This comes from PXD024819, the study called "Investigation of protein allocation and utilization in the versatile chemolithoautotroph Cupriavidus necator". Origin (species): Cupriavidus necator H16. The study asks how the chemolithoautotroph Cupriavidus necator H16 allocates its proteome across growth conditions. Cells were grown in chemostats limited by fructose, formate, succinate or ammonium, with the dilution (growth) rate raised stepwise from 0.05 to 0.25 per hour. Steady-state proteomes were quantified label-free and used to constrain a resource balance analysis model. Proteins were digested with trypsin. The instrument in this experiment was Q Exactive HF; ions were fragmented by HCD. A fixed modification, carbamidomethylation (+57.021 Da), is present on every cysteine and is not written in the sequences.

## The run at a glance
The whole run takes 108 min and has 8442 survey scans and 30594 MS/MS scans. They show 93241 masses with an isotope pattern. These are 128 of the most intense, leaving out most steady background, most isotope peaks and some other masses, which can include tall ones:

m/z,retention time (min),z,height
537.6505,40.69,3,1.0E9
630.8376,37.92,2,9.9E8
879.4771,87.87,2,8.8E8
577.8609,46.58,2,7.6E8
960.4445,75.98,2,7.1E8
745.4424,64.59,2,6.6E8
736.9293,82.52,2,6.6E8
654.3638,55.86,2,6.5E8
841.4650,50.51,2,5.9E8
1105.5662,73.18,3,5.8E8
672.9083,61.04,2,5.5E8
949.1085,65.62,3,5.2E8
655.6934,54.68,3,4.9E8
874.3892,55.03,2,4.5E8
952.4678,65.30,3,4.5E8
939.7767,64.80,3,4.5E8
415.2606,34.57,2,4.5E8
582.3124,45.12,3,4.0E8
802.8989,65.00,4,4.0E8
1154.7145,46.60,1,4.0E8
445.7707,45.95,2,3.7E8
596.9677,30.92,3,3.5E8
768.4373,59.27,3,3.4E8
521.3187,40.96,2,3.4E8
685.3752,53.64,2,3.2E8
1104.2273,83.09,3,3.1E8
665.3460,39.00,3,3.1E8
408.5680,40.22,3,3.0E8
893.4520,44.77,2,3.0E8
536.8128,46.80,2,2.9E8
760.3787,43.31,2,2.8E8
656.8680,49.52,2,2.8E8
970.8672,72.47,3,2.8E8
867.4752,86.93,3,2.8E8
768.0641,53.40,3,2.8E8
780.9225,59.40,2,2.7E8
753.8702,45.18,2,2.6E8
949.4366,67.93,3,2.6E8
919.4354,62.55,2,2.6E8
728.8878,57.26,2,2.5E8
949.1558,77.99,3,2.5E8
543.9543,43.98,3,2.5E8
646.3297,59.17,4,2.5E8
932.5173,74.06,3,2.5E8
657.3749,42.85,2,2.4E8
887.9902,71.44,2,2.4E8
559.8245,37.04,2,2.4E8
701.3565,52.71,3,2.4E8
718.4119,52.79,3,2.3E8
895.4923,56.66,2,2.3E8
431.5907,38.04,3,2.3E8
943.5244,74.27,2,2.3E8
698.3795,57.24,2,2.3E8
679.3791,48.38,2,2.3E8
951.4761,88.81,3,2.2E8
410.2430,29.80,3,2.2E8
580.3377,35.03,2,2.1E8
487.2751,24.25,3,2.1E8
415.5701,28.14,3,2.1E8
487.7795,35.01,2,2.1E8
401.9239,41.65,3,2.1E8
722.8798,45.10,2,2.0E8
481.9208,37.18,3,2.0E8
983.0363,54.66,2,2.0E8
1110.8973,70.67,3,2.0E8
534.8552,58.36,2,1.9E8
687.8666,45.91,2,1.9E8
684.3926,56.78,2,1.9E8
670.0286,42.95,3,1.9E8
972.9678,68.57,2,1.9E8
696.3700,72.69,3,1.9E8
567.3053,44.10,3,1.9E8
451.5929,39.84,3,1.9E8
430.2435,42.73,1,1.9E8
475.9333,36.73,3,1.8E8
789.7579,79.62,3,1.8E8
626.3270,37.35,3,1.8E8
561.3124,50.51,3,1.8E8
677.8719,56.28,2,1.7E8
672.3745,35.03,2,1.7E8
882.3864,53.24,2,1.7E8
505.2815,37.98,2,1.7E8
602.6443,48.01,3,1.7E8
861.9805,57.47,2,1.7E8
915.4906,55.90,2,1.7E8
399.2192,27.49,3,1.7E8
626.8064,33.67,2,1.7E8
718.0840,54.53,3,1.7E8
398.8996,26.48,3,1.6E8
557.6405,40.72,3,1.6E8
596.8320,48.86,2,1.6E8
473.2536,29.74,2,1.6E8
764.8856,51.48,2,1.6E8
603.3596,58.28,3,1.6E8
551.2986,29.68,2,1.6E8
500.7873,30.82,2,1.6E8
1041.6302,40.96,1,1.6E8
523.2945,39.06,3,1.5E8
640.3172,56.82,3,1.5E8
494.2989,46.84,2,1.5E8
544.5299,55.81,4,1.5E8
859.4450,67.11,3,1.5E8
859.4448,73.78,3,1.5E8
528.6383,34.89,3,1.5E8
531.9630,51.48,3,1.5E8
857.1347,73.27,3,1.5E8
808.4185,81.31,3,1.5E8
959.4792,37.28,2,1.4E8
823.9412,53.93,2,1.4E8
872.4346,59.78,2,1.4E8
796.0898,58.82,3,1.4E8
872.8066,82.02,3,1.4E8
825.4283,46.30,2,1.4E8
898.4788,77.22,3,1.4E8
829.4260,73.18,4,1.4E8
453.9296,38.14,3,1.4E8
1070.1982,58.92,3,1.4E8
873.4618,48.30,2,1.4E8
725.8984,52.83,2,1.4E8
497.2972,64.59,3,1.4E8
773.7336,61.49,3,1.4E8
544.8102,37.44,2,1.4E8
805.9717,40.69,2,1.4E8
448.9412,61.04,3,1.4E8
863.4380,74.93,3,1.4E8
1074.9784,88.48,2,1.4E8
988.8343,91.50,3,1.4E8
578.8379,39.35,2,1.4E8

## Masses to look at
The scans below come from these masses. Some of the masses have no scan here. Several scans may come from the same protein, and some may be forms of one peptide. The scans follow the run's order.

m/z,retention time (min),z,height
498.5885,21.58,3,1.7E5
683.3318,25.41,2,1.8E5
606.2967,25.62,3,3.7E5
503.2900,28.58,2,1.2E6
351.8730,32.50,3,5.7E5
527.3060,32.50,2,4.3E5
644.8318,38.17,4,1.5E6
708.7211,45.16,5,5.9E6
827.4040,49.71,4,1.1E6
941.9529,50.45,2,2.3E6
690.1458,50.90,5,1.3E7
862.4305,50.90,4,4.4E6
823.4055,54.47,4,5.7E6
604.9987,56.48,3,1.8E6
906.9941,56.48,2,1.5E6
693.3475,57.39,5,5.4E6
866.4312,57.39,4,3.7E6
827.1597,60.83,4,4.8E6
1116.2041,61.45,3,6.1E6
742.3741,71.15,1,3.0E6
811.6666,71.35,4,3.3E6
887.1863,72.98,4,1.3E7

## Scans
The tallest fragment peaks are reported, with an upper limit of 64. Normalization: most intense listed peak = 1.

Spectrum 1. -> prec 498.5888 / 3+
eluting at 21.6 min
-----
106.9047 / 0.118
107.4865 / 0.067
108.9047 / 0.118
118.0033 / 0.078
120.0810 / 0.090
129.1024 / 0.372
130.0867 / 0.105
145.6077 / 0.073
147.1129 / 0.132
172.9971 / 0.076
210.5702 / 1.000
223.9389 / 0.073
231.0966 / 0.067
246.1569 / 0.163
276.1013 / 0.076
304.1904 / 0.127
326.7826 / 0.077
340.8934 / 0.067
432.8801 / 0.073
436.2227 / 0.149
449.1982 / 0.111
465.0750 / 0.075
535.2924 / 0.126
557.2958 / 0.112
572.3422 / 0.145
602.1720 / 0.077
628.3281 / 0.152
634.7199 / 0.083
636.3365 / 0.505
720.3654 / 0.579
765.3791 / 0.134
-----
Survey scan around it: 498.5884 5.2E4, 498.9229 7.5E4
Fragment ions: 147.1129 is y1 | 436.2227 is y4 | 535.2924 is y5 | 636.3365 is y6 | 765.3791 is y7 | 557.2958 is b5 | 628.3281 is b6 | 129.1024 is y1-H2O | 130.0867 is y1-NH3 | 572.3422 is y6-CH4SO
Candidate: KIGEEATETVM[Oxidation]AAK
Estimated probability: 99%

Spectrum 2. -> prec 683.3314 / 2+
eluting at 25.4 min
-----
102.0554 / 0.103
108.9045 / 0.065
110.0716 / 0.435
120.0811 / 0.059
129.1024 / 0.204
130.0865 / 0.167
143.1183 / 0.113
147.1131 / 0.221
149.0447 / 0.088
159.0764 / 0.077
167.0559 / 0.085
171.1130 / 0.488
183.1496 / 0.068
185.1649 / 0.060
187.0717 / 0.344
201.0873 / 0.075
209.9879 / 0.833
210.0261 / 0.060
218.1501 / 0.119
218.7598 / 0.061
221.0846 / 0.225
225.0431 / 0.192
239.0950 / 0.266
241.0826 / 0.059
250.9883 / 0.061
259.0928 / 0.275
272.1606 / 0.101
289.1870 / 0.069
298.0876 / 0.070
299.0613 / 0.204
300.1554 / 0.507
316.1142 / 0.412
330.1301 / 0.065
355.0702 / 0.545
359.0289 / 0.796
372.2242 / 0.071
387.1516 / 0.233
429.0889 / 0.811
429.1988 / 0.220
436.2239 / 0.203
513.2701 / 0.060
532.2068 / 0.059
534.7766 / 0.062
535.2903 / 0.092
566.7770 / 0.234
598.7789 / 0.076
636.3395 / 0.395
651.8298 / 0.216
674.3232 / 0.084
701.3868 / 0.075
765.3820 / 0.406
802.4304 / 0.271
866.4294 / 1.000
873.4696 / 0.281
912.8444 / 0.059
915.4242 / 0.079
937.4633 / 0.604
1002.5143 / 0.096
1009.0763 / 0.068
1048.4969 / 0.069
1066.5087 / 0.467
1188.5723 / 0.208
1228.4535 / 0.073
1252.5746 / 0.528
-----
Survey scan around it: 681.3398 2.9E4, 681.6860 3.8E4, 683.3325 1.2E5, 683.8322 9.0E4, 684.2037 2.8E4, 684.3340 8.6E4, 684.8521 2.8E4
Against scan 1, the neutral mass is about 128.10 Da lighter. Shared peaks include that scan's y1, y4, y5, y6 and y7. Shifted by that mass: scan 1's b5 to 429.1988 (b4 here).
Fragment ions: 147.1131 is y1 | 218.1501 is y2 | 289.1870 is y3 | 436.2239 is y4 | 535.2903 is y5 | 636.3395 is y6 | 765.3820 is y7 | 866.4294 is y8 | 937.4633 is y9 | 1066.5087 is y10 | 1252.5746 is y12 | 171.1130 is b2 | 300.1554 is b3 | 429.1988 is b4 | 129.1024 is y1-H2O | 130.0865 is y1-NH3 | 372.2242 is y4-CH4SO | 701.3868 is y7-CH4SO | 802.4304 is y8-CH4SO | 873.4696 is y9-CH4SO | 1002.5143 is y10-CH4SO | 1048.4969 is y10-H2O | 1188.5723 is y12-CH4SO | 143.1183 is a2 | 272.1606 is a3 | 674.3232 is p-H2O++ | 316.1142 is internal GEE | 330.1301 is internal EEA | 387.1516 is internal GEEA | 102.0554 is immonium E
Candidate: IGEEATETVM[Oxidation]AAK
Estimated probability: 99%

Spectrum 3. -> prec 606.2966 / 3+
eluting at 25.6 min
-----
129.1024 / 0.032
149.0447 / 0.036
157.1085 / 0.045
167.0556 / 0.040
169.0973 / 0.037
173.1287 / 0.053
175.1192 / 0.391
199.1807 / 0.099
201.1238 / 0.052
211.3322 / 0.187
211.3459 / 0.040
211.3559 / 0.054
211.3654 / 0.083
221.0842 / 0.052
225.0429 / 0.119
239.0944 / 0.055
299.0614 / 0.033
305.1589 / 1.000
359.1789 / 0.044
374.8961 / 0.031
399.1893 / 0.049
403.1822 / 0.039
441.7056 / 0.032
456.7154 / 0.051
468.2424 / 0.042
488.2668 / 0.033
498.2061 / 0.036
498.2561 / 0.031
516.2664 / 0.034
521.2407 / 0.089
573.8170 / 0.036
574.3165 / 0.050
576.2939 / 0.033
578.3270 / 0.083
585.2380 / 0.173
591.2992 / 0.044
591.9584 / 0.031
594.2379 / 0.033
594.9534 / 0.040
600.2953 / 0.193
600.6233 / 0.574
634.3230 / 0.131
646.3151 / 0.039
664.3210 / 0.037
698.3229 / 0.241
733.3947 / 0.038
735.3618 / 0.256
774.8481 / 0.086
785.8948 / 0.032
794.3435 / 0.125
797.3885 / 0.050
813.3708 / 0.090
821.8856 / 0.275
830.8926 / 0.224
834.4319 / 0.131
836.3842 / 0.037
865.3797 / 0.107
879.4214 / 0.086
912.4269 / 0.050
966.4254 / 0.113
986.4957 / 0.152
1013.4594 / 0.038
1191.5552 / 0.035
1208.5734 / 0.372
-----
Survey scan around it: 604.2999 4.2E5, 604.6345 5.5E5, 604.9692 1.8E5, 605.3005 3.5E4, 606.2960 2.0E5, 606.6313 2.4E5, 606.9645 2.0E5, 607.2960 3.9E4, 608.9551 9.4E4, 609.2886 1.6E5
Fragment ions: 175.1192 is y1 | 305.1589 is y4++ | 441.7056 is y7++ | 830.8926 is y14++ | 664.3210 is b5 | 735.3618 is b6 | 834.4319 is b7 | 468.2424 is b8++ | 1208.5734 is b11 | 821.8856 is b14++ | 157.1085 is y1-H2O | 591.2992 is y4-H2O | 794.3435 is y6-NH3 | 865.3797 is y7-NH3 | 966.4254 is y8-NH3 | 646.3151 is b5-H2O | 359.1789 is b6-H2O++ | 1191.5552 is b11-NH3 | 813.3708 is b14-NH3++ | 600.2953 is p-H2O+++ | 600.6233 is p-NH3+++ | 173.1287 is internal VT-CO | 201.1238 is internal VT
Candidate: RIFCSAVTASDYRDR
Estimated probability: 99%

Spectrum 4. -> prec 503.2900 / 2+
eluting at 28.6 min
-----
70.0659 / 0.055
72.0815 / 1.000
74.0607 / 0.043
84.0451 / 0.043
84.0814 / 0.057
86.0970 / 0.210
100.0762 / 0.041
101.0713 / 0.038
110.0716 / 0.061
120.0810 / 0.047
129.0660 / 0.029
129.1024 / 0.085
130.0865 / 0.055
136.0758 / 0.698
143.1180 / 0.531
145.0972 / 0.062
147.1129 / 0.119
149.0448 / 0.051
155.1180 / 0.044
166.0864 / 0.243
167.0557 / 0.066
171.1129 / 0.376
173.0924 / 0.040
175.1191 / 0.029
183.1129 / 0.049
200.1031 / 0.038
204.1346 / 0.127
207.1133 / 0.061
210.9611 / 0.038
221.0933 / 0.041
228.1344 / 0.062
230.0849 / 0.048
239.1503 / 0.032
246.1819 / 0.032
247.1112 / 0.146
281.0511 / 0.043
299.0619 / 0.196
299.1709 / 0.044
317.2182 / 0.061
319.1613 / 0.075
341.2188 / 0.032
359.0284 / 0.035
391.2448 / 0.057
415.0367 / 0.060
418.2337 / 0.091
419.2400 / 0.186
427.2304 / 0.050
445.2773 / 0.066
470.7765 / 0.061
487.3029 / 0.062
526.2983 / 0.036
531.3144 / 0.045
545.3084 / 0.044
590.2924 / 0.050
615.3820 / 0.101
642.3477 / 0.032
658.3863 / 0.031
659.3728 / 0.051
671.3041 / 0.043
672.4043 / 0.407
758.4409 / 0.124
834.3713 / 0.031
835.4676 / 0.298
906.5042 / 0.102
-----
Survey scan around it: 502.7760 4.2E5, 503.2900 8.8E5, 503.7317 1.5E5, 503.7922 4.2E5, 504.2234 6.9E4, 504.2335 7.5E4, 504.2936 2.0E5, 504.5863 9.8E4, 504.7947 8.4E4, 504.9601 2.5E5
Fragment ions: 147.1129 is y1 | 246.1819 is y2 | 317.2182 is y3 | 445.2773 is y4 | 615.3820 is y6 | 672.4043 is y7 | 835.4676 is y8 | 418.2337 is y8++ | 906.5042 is y9 | 171.1129 is b2 | 129.1024 is y1-H2O | 130.0865 is y1-NH3 | 143.1180 is a2 | 200.1031 is internal QA | 221.0933 is internal YG | 228.1344 is internal GGI | 299.1709 is internal GIQ | 72.0815 is immonium V | 84.0451 is immonium Q-NH3 | 84.0814 is immonium K-NH3 | 86.0970 is immonium L/I | 101.0713 is immonium Q | 136.0758 is immonium Y
Candidate: VAYGGIQAVK
Estimated probability: 99%
Likely interfering peptide: VM[Oxidation]VQIVDGK (2+), giving 204.1346 is y2 | 247.1112 is b2 | 319.1613 is y3 | 531.3144 is y5 | 659.3728 is y6 | 758.4409 is y7

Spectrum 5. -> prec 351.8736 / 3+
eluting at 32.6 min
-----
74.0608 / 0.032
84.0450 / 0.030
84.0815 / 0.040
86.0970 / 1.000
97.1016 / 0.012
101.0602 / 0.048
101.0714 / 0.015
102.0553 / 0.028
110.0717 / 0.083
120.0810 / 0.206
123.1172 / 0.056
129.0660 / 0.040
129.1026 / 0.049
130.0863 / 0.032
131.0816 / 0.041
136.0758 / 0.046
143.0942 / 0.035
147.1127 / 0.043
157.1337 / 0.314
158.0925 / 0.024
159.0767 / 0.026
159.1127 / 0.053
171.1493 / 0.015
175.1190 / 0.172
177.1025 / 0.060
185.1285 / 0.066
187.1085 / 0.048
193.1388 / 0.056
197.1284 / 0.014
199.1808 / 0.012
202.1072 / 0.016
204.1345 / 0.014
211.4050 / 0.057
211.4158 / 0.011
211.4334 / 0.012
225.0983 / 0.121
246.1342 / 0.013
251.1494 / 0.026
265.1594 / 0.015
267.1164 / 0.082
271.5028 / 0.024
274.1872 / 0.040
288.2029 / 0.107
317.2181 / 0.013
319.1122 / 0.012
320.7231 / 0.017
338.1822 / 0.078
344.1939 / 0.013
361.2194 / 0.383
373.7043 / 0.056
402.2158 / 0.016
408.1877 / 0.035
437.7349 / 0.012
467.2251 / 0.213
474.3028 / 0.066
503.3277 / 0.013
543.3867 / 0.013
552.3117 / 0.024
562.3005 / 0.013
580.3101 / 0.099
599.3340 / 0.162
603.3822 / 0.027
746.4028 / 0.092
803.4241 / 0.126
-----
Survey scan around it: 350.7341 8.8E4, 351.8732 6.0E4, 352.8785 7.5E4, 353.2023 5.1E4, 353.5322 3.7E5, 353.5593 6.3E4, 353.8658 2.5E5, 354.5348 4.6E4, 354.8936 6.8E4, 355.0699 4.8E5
Fragment ions: 175.1190 is y1 | 274.1872 is y2 | 361.2194 is y3 | 474.3028 is y4 | 225.0983 is b2 | 338.1822 is b3 | 467.2251 is b4 | 580.3101 is b5 | 158.0925 is y1-NH3 | 344.1939 is y3-NH3 | 562.3005 is b5-H2O | 552.3117 is a5 | 159.1127 is internal SV-CO | 187.1085 is internal SV | 251.1494 is internal HI | 84.0450 is immonium E-H2O | 86.0970 is immonium L/I | 102.0553 is immonium E | 110.0717 is immonium H
Candidate: SHIELLSVR
Estimated probability: 99%

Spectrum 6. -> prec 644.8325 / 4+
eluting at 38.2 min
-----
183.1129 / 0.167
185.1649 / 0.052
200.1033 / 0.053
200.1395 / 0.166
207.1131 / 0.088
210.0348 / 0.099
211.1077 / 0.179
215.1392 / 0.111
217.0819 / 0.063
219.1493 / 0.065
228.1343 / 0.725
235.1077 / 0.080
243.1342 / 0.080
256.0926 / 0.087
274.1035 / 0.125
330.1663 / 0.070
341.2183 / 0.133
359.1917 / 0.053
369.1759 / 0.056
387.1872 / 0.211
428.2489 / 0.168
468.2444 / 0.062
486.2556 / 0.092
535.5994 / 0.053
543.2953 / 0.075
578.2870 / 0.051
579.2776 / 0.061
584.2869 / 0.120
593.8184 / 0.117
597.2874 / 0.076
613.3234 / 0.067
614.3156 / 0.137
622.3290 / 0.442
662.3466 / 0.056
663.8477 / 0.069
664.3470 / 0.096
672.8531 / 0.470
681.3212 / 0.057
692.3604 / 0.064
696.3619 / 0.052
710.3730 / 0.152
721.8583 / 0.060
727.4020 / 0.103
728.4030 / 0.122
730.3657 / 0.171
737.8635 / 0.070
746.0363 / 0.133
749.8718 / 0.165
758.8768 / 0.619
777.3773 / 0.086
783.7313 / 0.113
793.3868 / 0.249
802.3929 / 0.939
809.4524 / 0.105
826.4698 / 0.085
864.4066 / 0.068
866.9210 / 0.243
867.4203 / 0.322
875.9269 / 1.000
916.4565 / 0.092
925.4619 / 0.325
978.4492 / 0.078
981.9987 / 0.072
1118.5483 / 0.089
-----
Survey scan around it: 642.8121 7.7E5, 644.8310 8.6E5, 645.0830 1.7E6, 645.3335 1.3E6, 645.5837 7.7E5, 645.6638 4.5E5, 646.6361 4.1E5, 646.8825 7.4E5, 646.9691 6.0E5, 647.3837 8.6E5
Fragment ions: 428.2489 is y7++ | 543.2953 is y9++ | 593.8184 is y10++ | 622.3290 is y11++ | 672.8531 is y12++ | 730.3657 is y13++ | 758.8768 is y14++ | 802.3929 is y15++ | 875.9269 is y16++ | 584.2869 is y16+++ | 925.4619 is y17++ | 981.9987 is y18++ | 1118.5483 is y21++ | 746.0363 is y21+++ | 783.7313 is y22+++ | 228.1343 is b2 | 341.2183 is b3 | 614.3156 is b6 | 727.4020 is b7 | 826.4698 is b8 | 613.3234 is y11-H2O++ | 663.8477 is y12-H2O++ | 721.8583 is y13-NH3++ | 749.8718 is y14-H2O++ | 793.3868 is y15-H2O++ | 866.9210 is y16-H2O++ | 867.4203 is y16-NH3++ | 916.4565 is y17-H2O++ | 211.1077 is b2-NH3 | 468.2444 is b5-NH3 | 597.2874 is b6-NH3 | 710.3730 is b7-NH3 | 200.1395 is a2 | 207.1131 is internal FS-CO | 215.1392 is internal EL-CO | 217.0819 is internal SE | 235.1077 is internal FS | 243.1342 is internal EL | 256.0926 is internal GSE-H2O | 274.1035 is internal GSE | 330.1663 is internal SEL | 387.1872 is internal IGSE | 664.3470 is y12-H2O++ 13C
Candidate: LNIGSELVFSGDTGTTEPSRPSRR
Estimated probability: 99%

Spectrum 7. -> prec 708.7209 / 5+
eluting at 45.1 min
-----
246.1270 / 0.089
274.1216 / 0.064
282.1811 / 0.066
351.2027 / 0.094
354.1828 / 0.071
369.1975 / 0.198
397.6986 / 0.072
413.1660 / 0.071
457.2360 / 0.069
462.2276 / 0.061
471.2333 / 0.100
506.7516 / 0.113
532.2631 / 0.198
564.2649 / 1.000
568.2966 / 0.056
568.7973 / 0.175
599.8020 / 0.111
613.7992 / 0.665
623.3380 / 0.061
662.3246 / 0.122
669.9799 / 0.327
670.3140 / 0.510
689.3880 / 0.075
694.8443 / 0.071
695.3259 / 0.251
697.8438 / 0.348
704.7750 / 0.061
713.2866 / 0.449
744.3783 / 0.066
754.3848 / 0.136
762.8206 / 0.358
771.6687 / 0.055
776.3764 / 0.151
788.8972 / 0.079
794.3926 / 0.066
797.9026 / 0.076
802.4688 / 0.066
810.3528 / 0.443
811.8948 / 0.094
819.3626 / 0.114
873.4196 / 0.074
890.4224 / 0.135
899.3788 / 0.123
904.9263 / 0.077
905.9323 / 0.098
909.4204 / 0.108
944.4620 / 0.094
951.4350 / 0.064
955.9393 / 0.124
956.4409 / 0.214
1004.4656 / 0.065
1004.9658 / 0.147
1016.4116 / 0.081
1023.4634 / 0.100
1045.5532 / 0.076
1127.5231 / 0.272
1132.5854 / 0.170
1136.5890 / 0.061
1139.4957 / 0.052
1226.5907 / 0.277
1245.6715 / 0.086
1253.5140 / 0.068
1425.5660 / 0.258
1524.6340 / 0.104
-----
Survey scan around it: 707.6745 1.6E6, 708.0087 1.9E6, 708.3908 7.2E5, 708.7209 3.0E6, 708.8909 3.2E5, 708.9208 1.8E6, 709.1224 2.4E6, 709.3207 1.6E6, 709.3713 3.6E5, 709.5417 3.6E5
Fragment ions: no ion series assigned
Candidate: no confident match

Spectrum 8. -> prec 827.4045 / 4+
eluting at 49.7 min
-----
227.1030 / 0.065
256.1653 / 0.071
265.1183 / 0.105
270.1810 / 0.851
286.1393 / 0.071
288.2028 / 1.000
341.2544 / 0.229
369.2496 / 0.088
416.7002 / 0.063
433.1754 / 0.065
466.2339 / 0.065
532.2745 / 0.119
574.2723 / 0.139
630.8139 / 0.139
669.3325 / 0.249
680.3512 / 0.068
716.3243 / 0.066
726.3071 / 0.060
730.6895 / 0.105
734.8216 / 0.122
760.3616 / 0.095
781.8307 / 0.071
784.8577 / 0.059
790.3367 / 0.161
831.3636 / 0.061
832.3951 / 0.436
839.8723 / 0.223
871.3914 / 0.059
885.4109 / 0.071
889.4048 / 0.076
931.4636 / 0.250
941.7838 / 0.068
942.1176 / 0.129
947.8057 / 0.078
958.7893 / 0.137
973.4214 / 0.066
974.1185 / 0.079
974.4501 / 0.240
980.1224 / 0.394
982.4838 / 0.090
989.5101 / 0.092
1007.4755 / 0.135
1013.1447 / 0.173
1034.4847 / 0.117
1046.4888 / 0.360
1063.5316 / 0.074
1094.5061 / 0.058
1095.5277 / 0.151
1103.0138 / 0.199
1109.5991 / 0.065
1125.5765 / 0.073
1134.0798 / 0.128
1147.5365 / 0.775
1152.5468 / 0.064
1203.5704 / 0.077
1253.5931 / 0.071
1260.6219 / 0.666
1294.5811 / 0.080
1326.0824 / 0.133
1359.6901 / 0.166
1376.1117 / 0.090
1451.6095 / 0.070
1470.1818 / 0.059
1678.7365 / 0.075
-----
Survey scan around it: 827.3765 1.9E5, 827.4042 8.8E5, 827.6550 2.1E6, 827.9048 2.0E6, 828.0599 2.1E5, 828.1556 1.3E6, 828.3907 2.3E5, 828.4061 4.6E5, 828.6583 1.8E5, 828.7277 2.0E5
Fragment ions: 288.2028 is y2 | 532.2745 is y4 | 669.3325 is y5 | 832.3951 is y6 | 416.7002 is y6++ | 931.4636 is y7 | 466.2339 is y7++ | 1046.4888 is y8 | 1147.5365 is y9 | 574.2723 is y9++ | 1260.6219 is y10 | 630.8139 is y10++ | 1359.6901 is y11 | 680.3512 is y11++ | 1034.4847 is y17++ | 1103.0138 is y18++ | 1152.5468 is y19++ | 1253.5931 is y21++ | 941.7838 is y24+++ | 980.1224 is y25+++ | 1013.1447 is y26+++ | 270.1810 is b3 | 369.2496 is b4 | 974.4501 is b18++ | 1094.5061 is y18-NH3++ | 341.2544 is a4 | 256.1653 is internal GVV | 265.1183 is internal YT | 286.1393 is internal N[Deamidated]GL | 433.1754 is internal N[Deamidated]GLM[Oxidation] | 942.1176 is y24+++ 13C
Candidate: LGVVN[Deamidated]GLM[Oxidation]TTVHSYTNDQVLTDVYHEDLR
Estimated probability: 95%

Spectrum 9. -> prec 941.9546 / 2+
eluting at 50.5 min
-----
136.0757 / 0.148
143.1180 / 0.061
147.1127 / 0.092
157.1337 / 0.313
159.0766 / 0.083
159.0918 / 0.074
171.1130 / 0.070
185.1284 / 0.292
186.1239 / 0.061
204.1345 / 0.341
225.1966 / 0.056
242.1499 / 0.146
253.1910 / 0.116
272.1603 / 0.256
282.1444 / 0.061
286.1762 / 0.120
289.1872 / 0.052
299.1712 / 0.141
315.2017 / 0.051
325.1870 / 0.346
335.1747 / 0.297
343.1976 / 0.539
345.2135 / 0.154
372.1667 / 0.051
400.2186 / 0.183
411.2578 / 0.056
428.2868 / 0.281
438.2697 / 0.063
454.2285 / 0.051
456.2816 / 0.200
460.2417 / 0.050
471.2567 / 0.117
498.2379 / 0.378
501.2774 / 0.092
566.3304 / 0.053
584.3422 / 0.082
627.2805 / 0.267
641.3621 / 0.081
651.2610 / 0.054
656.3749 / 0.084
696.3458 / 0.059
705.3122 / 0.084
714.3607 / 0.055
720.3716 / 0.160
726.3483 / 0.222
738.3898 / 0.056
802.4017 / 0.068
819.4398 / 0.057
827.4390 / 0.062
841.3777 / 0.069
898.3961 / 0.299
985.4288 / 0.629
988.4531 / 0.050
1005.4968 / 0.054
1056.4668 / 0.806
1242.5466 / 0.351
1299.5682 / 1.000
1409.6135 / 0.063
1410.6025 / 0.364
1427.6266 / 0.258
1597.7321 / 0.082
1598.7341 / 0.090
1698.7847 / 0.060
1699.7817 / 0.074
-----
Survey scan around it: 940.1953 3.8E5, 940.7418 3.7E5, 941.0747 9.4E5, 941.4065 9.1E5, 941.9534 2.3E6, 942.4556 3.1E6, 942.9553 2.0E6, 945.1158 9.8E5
Fragment ions: 147.1127 is y1 | 204.1345 is y2 | 335.1747 is y3 | 498.2379 is y4 | 627.2805 is y5 | 726.3483 is y6 | 841.3777 is y7 | 898.3961 is y8 | 985.4288 is y9 | 1056.4668 is y10 | 1242.5466 is y11 | 1299.5682 is y12 | 1427.6266 is y13 | 1597.7321 is y15 | 1698.7847 is y16 | 185.1284 is b2 | 286.1762 is b3 | 343.1976 is b4 | 456.2816 is b5 | 584.3422 is b6 | 641.3621 is b7 | 827.4390 is b8 | 186.1239 is y2-H2O | 1409.6135 is y13-H2O | 1410.6025 is y13-NH3 | 705.3122 is y13-H2O++ | 325.1870 is b4-H2O | 438.2697 is b5-H2O | 566.3304 is b6-H2O | 157.1337 is a2 | 315.2017 is a4 | 428.2868 is a5 | 143.1180 is internal GL-CO | 159.0766 is internal TG | 171.1130 is internal GL | 242.1499 is internal LQ | 272.1603 is internal ITG | 299.1712 is internal GLQ | 372.1667 is internal QGW | 400.2186 is internal TGLQ | 136.0757 is immonium Y | 159.0918 is immonium W | 1598.7341 is y15 13C | 1699.7817 is y16 13C
Candidate: AITGLQGWASGDVEYMGK
Estimated probability: 99%

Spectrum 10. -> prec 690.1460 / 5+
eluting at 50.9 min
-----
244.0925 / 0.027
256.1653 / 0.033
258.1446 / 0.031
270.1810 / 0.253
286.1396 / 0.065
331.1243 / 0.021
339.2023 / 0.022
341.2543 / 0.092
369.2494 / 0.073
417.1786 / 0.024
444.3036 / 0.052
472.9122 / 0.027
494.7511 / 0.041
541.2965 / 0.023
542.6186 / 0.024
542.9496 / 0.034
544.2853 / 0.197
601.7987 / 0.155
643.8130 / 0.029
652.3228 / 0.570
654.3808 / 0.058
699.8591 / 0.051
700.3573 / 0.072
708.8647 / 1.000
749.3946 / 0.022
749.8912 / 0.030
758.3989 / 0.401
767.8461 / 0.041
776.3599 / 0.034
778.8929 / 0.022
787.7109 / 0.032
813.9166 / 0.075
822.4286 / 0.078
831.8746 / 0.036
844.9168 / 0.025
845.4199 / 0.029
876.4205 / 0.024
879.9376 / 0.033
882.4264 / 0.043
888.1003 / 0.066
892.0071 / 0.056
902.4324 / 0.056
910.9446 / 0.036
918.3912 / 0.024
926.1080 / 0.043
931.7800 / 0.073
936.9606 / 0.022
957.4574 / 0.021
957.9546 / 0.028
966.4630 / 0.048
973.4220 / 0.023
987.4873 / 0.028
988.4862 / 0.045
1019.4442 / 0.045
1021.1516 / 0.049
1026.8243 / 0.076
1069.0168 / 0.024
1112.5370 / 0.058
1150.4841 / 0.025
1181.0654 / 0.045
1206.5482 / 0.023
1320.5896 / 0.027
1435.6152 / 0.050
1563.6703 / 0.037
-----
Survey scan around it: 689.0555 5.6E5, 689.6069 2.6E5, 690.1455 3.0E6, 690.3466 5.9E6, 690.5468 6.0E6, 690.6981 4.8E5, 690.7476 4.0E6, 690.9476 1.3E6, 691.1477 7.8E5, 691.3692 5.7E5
Against scan 8, the neutral mass is about 140.10 Da heavier. Shared peaks include that scan's b3 and b4. Moved by the same mass, divided by the ion's charge: scan 8's y25+++ to 1026.8243 (y26+++ here).
Fragment ions: 444.3036 is y3 | 988.4862 is y7 | 494.7511 is y7++ | 544.2853 is y8++ | 601.7987 is y9++ | 652.3228 is y10++ | 708.8647 is y11++ | 472.9122 is y11+++ | 758.3989 is y12++ | 822.4286 is y13++ | 879.9376 is y14++ | 936.9606 is y15++ | 987.4873 is y16++ | 1069.0168 is y17++ | 1112.5370 is y18++ | 1181.0654 is y19++ | 787.7109 is y19+++ | 888.1003 is y22+++ | 931.7800 is y23+++ | 1026.8243 is y26+++ | 270.1810 is b3 | 369.2494 is b4 | 541.2965 is b6 | 654.3808 is b7 | 844.9168 is b16++ | 902.4324 is b17++ | 966.4630 is b18++ | 643.8130 is y10-NH3++ | 699.8591 is y11-H2O++ | 700.3573 is y11-NH3++ | 749.3946 is y12-H2O++ | 749.8912 is y12-NH3++ | 813.9166 is y13-NH3++ | 778.8929 is b15-H2O++ | 957.4574 is b18-H2O++ | 957.9546 is b18-NH3++ | 341.2543 is a4 | 244.0925 is internal DQ | 256.1653 is internal GVV | 286.1396 is internal N[Deamidated]GL | 331.1243 is internal TND | 417.1786 is internal N[Deamidated]GLM | 845.4199 is b16++ 13C
Candidate: LGVVN[Deamidated]GLMTTVHSYTNDQVLTDVYHEDLRR
Estimated probability: 95%

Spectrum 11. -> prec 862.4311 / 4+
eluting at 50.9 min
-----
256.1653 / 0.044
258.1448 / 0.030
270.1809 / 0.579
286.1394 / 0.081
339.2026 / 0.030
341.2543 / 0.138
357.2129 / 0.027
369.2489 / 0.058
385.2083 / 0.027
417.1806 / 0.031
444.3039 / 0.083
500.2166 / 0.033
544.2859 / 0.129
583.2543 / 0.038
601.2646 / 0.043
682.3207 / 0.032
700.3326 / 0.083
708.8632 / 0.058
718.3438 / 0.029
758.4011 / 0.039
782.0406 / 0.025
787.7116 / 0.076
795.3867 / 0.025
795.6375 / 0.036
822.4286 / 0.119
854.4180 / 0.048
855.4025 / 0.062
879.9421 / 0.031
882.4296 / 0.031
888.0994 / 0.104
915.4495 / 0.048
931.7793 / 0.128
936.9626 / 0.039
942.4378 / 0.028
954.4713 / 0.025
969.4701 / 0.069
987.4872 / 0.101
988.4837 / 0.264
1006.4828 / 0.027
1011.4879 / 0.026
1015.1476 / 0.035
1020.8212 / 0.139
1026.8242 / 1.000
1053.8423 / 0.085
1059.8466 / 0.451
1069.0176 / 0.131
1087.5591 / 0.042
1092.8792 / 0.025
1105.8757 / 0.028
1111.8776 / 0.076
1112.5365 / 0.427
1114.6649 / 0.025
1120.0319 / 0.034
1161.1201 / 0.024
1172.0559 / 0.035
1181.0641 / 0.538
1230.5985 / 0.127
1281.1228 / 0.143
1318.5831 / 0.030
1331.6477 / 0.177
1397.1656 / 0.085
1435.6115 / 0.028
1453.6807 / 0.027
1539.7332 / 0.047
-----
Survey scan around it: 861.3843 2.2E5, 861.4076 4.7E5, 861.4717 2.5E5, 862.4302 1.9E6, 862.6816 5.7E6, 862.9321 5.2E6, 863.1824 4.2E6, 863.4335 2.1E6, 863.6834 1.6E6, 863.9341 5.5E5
Same neutral mass as scan 10, in a different charge state and at about the same time. Shared peaks include scan 10's y16++, y17++, y18++, y19++, y19+++, y22+++, y23+++ and y26+++.
Fragment ions: 444.3039 is y3 | 1087.5591 is y8 | 544.2859 is y8++ | 708.8632 is y11++ | 758.4011 is y12++ | 822.4286 is y13++ | 879.9421 is y14++ | 936.9626 is y15++ | 987.4872 is y16++ | 1069.0176 is y17++ | 1112.5365 is y18++ | 1181.0641 is y19++ | 787.7116 is y19+++ | 1230.5985 is y20++ | 1281.1228 is y21++ | 854.4180 is y21+++ | 1331.6477 is y22++ | 888.0994 is y22+++ | 1397.1656 is y23++ | 931.7793 is y23+++ | 969.4701 is y24+++ | 1539.7332 is y26++ | 1026.8242 is y26+++ | 1059.8466 is y27+++ | 1092.8792 is y28+++ | 1111.8776 is y29+++ | 270.1809 is b3 | 369.2489 is b4 | 1172.0559 is b22-NH3++ | 341.2543 is a4 | 256.1653 is internal GVV | 286.1394 is internal N[Deamidated]GL | 385.2083 is internal VN[Deamidated]GL | 417.1806 is internal N[Deamidated]GLM
Candidate: LGVVN[Deamidated]GLMTTVHSYTNDQVLTDVYHEDLRR
Estimated probability: 95%

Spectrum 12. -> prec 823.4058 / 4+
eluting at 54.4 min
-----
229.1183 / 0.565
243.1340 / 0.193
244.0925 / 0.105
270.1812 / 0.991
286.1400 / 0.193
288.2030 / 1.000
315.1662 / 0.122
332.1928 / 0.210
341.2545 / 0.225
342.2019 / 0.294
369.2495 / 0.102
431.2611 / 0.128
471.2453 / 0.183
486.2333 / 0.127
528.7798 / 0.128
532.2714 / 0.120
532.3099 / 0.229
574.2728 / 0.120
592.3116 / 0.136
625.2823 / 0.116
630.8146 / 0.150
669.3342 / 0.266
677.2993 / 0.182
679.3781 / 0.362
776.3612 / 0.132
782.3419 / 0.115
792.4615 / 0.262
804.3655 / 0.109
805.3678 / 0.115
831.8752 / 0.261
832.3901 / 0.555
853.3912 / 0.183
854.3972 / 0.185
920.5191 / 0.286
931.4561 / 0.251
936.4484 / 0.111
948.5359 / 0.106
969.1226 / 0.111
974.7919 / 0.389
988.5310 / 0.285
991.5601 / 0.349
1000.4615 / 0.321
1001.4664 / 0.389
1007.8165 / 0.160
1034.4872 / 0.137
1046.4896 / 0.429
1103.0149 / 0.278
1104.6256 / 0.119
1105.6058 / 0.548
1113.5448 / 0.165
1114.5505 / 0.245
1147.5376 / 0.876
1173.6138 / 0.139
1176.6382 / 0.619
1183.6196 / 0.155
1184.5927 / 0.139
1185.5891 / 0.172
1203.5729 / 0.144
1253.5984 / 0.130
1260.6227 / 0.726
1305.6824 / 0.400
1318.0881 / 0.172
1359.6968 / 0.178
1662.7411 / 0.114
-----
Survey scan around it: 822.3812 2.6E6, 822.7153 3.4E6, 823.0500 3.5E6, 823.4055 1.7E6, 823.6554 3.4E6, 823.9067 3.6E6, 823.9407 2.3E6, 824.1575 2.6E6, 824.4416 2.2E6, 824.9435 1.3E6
Relative to scan 8, the neutral mass is about 15.99 Da lighter. Recurring here: that scan's y9, y9++, y10, y10++, y11, y17++, y18++ and y21++. Shifted by that mass, divided by the ion's charge: scan 8's y24+++ to 936.4484, y25+++ to 974.7919, y26+++ to 1007.8165.
Fragment ions: 288.2030 is y2 | 532.2714 is y4 | 669.3342 is y5 | 832.3901 is y6 | 931.4561 is y7 | 1046.4896 is y8 | 1147.5376 is y9 | 574.2728 is y9++ | 1260.6227 is y10 | 630.8146 is y10++ | 1359.6968 is y11 | 1034.4872 is y17++ | 1103.0149 is y18++ | 1253.5984 is y21++ | 936.4484 is y24+++ | 974.7919 is y25+++ | 1007.8165 is y26+++ | 270.1812 is b3 | 369.2495 is b4 | 1114.5505 is b21-NH3++ | 341.2545 is a4 | 229.1183 is internal DL | 244.0925 is internal DQ | 286.1400 is internal N[Deamidated]GL
Candidate: LGVVN[Deamidated]GLMTTVHSYTNDQVLTDVYHEDLR
Estimated probability: 90%

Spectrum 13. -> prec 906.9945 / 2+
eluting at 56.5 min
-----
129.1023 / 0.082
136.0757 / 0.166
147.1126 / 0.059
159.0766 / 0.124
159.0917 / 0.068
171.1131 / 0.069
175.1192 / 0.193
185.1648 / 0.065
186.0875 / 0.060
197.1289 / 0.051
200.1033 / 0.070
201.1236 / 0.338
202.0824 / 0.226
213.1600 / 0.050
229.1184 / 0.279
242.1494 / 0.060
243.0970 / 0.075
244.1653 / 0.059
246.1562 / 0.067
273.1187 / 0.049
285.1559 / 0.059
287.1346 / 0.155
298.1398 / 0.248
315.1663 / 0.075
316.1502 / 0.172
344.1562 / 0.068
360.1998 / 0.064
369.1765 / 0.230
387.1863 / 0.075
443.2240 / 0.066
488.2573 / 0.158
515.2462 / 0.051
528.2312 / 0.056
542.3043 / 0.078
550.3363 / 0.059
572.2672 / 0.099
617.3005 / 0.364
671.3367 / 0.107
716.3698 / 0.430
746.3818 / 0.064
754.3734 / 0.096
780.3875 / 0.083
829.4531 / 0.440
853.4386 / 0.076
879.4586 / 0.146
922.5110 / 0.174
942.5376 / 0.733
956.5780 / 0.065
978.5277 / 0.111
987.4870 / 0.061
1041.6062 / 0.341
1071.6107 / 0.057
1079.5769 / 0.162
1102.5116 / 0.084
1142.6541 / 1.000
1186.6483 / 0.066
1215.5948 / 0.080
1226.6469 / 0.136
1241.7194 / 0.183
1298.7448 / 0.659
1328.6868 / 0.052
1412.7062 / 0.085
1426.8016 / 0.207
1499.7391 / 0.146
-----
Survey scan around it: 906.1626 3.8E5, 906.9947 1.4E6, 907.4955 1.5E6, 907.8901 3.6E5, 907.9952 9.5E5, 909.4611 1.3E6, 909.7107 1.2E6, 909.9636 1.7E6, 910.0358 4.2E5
Fragment ions: 175.1192 is y1 | 246.1562 is y2 | 360.1998 is y3 | 488.2573 is y4 | 617.3005 is y5 | 716.3698 is y6 | 829.4531 is y7 | 942.5376 is y8 | 1041.6062 is y9 | 1142.6541 is y10 | 1241.7194 is y11 | 1298.7448 is y12 | 1426.8016 is y13 | 229.1184 is b2 | 316.1502 is b3 | 387.1863 is b4 | 515.2462 is b5 | 572.2672 is b6 | 671.3367 is b7 | 298.1398 is b3-H2O | 369.1765 is b4-H2O | 754.3734 is b8-H2O | 853.4386 is b9-H2O | 201.1236 is a2 | 159.0766 is internal SA | 185.1648 is internal VL-CO | 186.0875 is internal QG | 200.1033 is internal AQ | 213.1600 is internal VL | 285.1559 is internal QGV | 287.1346 is internal SAQ | 344.1562 is internal SAQG
Candidate: DISAQGVTVLLVEQNAR
Estimated probability: 99%

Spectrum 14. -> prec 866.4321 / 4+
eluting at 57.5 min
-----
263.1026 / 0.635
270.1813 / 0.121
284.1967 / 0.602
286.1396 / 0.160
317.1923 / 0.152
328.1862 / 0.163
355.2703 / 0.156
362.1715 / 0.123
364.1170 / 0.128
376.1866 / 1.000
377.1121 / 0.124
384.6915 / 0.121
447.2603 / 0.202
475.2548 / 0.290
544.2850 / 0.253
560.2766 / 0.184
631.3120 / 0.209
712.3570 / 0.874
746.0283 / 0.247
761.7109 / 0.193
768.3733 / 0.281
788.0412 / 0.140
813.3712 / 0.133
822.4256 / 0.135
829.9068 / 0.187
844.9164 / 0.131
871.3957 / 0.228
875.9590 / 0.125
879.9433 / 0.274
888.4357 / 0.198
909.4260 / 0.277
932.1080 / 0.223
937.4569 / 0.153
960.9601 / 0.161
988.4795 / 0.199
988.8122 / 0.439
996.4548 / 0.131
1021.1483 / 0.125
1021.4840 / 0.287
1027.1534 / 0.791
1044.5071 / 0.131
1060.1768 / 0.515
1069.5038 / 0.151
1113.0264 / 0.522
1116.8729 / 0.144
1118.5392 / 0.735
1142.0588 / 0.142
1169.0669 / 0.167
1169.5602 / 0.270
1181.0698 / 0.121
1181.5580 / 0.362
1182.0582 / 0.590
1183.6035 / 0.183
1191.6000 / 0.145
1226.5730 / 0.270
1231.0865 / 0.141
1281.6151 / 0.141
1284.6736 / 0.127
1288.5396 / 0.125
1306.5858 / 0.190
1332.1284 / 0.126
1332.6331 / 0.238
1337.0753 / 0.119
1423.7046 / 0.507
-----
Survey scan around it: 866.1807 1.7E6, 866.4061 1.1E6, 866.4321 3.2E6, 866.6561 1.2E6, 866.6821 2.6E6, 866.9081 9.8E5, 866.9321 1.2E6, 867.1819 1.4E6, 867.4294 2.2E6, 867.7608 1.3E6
Relative to scan 11, the neutral mass is about 16.00 Da heavier. Recurring here: that scan's b3, y8++, y13++ and y14++.
Fragment ions: 544.2850 is y8++ | 822.4256 is y13++ | 879.9433 is y14++ | 937.4569 is y15++ | 1069.5038 is y17++ | 1113.0264 is y18++ | 1181.5580 is y19++ | 788.0412 is y19+++ | 1231.0865 is y20++ | 1281.6151 is y21++ | 1332.1284 is y22++ | 888.4357 is y22+++ | 270.1813 is b3 | 1182.0582 is y19++ 13C | 1332.6331 is y22++ 13C
Candidate: LGVVNGLM[Oxidation]TTVHSYTN[Deamidated]DQVLTDVYHEDLRR
Estimated probability: 90%

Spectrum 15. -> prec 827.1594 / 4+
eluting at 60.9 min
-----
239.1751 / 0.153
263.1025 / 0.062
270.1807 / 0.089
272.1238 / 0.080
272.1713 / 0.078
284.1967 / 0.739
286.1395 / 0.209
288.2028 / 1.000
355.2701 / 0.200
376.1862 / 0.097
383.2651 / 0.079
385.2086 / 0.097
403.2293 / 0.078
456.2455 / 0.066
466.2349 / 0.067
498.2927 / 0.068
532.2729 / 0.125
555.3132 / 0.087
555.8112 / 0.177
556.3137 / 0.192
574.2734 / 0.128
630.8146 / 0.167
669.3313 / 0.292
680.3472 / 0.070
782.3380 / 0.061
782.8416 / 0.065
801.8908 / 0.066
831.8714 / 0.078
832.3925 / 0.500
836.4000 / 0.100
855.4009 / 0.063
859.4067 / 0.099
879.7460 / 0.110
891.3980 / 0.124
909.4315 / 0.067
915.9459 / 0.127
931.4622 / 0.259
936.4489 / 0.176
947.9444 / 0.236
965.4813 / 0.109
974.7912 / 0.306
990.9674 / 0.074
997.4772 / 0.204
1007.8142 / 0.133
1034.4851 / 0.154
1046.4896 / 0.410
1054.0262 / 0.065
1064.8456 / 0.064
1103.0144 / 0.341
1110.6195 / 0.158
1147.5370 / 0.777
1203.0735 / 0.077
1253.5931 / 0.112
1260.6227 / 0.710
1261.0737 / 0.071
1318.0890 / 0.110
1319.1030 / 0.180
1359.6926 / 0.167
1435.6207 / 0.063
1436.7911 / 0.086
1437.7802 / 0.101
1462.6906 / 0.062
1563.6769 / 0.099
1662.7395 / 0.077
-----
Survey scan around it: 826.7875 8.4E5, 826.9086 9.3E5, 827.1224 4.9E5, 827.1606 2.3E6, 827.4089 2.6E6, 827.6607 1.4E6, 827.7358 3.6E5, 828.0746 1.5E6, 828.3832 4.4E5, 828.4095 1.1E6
Compared with scan 8, this peptide measures about 0.98 Da lighter. Shared peaks include scan 8's y9++, y10, y10++, y11, y11++, y17++, y18++ and y21++.
Fragment ions: 288.2028 is y2 | 403.2293 is y3 | 532.2729 is y4 | 669.3313 is y5 | 832.3925 is y6 | 931.4622 is y7 | 466.2349 is y7++ | 1046.4896 is y8 | 1147.5370 is y9 | 574.2734 is y9++ | 1260.6227 is y10 | 630.8146 is y10++ | 1359.6926 is y11 | 680.3472 is y11++ | 801.8908 is y13++ | 909.4315 is y15++ | 990.9674 is y16++ | 1034.4851 is y17++ | 1103.0144 is y18++ | 1203.0735 is y20++ | 1253.5931 is y21++ | 1064.8456 is y28+++ | 270.1807 is b3 | 456.2455 is internal DQVL
Candidate: LGVVNGLM[Oxidation]TTVHSYTNDQVLTDVYHEDLR
Estimated probability: 99%

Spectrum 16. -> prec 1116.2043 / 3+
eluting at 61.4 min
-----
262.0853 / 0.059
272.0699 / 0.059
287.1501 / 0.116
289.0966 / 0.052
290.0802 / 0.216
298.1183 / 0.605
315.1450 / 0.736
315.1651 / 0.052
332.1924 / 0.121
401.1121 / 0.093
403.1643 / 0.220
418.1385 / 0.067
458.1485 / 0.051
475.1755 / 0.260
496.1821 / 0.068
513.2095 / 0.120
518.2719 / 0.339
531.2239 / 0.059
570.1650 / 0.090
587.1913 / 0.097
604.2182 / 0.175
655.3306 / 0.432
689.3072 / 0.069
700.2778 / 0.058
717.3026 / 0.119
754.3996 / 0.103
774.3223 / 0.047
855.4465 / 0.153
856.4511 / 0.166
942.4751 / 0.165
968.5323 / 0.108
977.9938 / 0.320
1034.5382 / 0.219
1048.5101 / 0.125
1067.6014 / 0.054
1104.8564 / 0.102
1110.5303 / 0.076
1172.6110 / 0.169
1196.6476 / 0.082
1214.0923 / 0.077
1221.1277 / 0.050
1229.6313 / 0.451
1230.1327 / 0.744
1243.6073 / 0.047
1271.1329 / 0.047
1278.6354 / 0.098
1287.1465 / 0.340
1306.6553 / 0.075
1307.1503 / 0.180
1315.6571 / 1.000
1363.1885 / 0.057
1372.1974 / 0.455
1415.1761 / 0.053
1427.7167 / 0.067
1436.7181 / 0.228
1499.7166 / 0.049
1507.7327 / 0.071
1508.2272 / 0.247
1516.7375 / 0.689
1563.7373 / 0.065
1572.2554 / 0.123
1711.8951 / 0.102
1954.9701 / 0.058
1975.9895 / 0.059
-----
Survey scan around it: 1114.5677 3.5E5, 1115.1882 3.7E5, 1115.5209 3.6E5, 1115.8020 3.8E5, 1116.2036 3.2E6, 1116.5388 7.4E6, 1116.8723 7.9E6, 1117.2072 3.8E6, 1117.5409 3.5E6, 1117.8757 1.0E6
Fragment ions: no ion series assigned
Candidate: not identified

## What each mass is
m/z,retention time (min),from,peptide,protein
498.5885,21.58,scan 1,KIGEEATETVM[Oxidation]AAK,hisE
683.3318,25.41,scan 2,IGEEATETVM[Oxidation]AAK,hisE
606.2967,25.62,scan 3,RIFCSAVTASDYRDR,PHG110
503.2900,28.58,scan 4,VAYGGIQAVK,livF2
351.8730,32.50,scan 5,SHIELLSVR,PHG110
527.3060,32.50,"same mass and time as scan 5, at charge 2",SHIELLSVR,PHG110
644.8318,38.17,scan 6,LNIGSELVFSGDTGTTEPSRPSRR,PHG028
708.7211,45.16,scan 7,not assigned,-
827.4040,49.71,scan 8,LGVVN[Deamidated]GLM[Oxidation]TTVHSYTNDQVLTDVYHEDLR,cbbGP
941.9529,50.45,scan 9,AITGLQGWASGDVEYMGK,livF2
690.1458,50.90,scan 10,LGVVN[Deamidated]GLMTTVHSYTNDQVLTDVYHEDLRR,cbbGP
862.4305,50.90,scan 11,LGVVN[Deamidated]GLMTTVHSYTNDQVLTDVYHEDLRR,cbbGP
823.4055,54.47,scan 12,LGVVN[Deamidated]GLMTTVHSYTNDQVLTDVYHEDLR,cbbGP
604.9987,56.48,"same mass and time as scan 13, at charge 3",DISAQGVTVLLVEQNAR,livF2
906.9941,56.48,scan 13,DISAQGVTVLLVEQNAR,livF2
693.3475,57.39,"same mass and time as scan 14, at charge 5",LGVVNGLM[Oxidation]TTVHSYTN[Deamidated]DQVLTDVYHEDLRR,cbbGP
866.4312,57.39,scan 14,LGVVNGLM[Oxidation]TTVHSYTN[Deamidated]DQVLTDVYHEDLRR,cbbGP
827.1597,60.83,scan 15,LGVVNGLM[Oxidation]TTVHSYTNDQVLTDVYHEDLR,cbbGP
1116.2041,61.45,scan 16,not assigned,-
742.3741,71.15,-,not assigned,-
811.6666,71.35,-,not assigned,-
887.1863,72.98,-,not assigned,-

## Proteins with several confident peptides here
- Scans 1 and 2: 2 peptides of Phosphoribosyl-ATP pyrophosphatase (hisE, Q0K695). These scans cover residues 49-62 of its 123 residues.
- Scans 3 and 5: 2 peptides of S8 family peptidase (PHG110, Q7WXL4). These scans cover residues 103-111 and 397-411 of its 832 residues.
- Scans 4, 9 and 13: 3 peptides of ABC transporter ATP-binding protein (livF2, Q0K7C0). These scans cover residues 13-22, 50-67 and 183-199 of its 238 residues.
- Scans 8, 10, 11, 12, 14 and 15: 2 peptides of Glyceraldehyde-3-phosphate dehydrogenase, plasmid (cbbGP, P50322). These scans cover residues 171-200 of its 336 residues.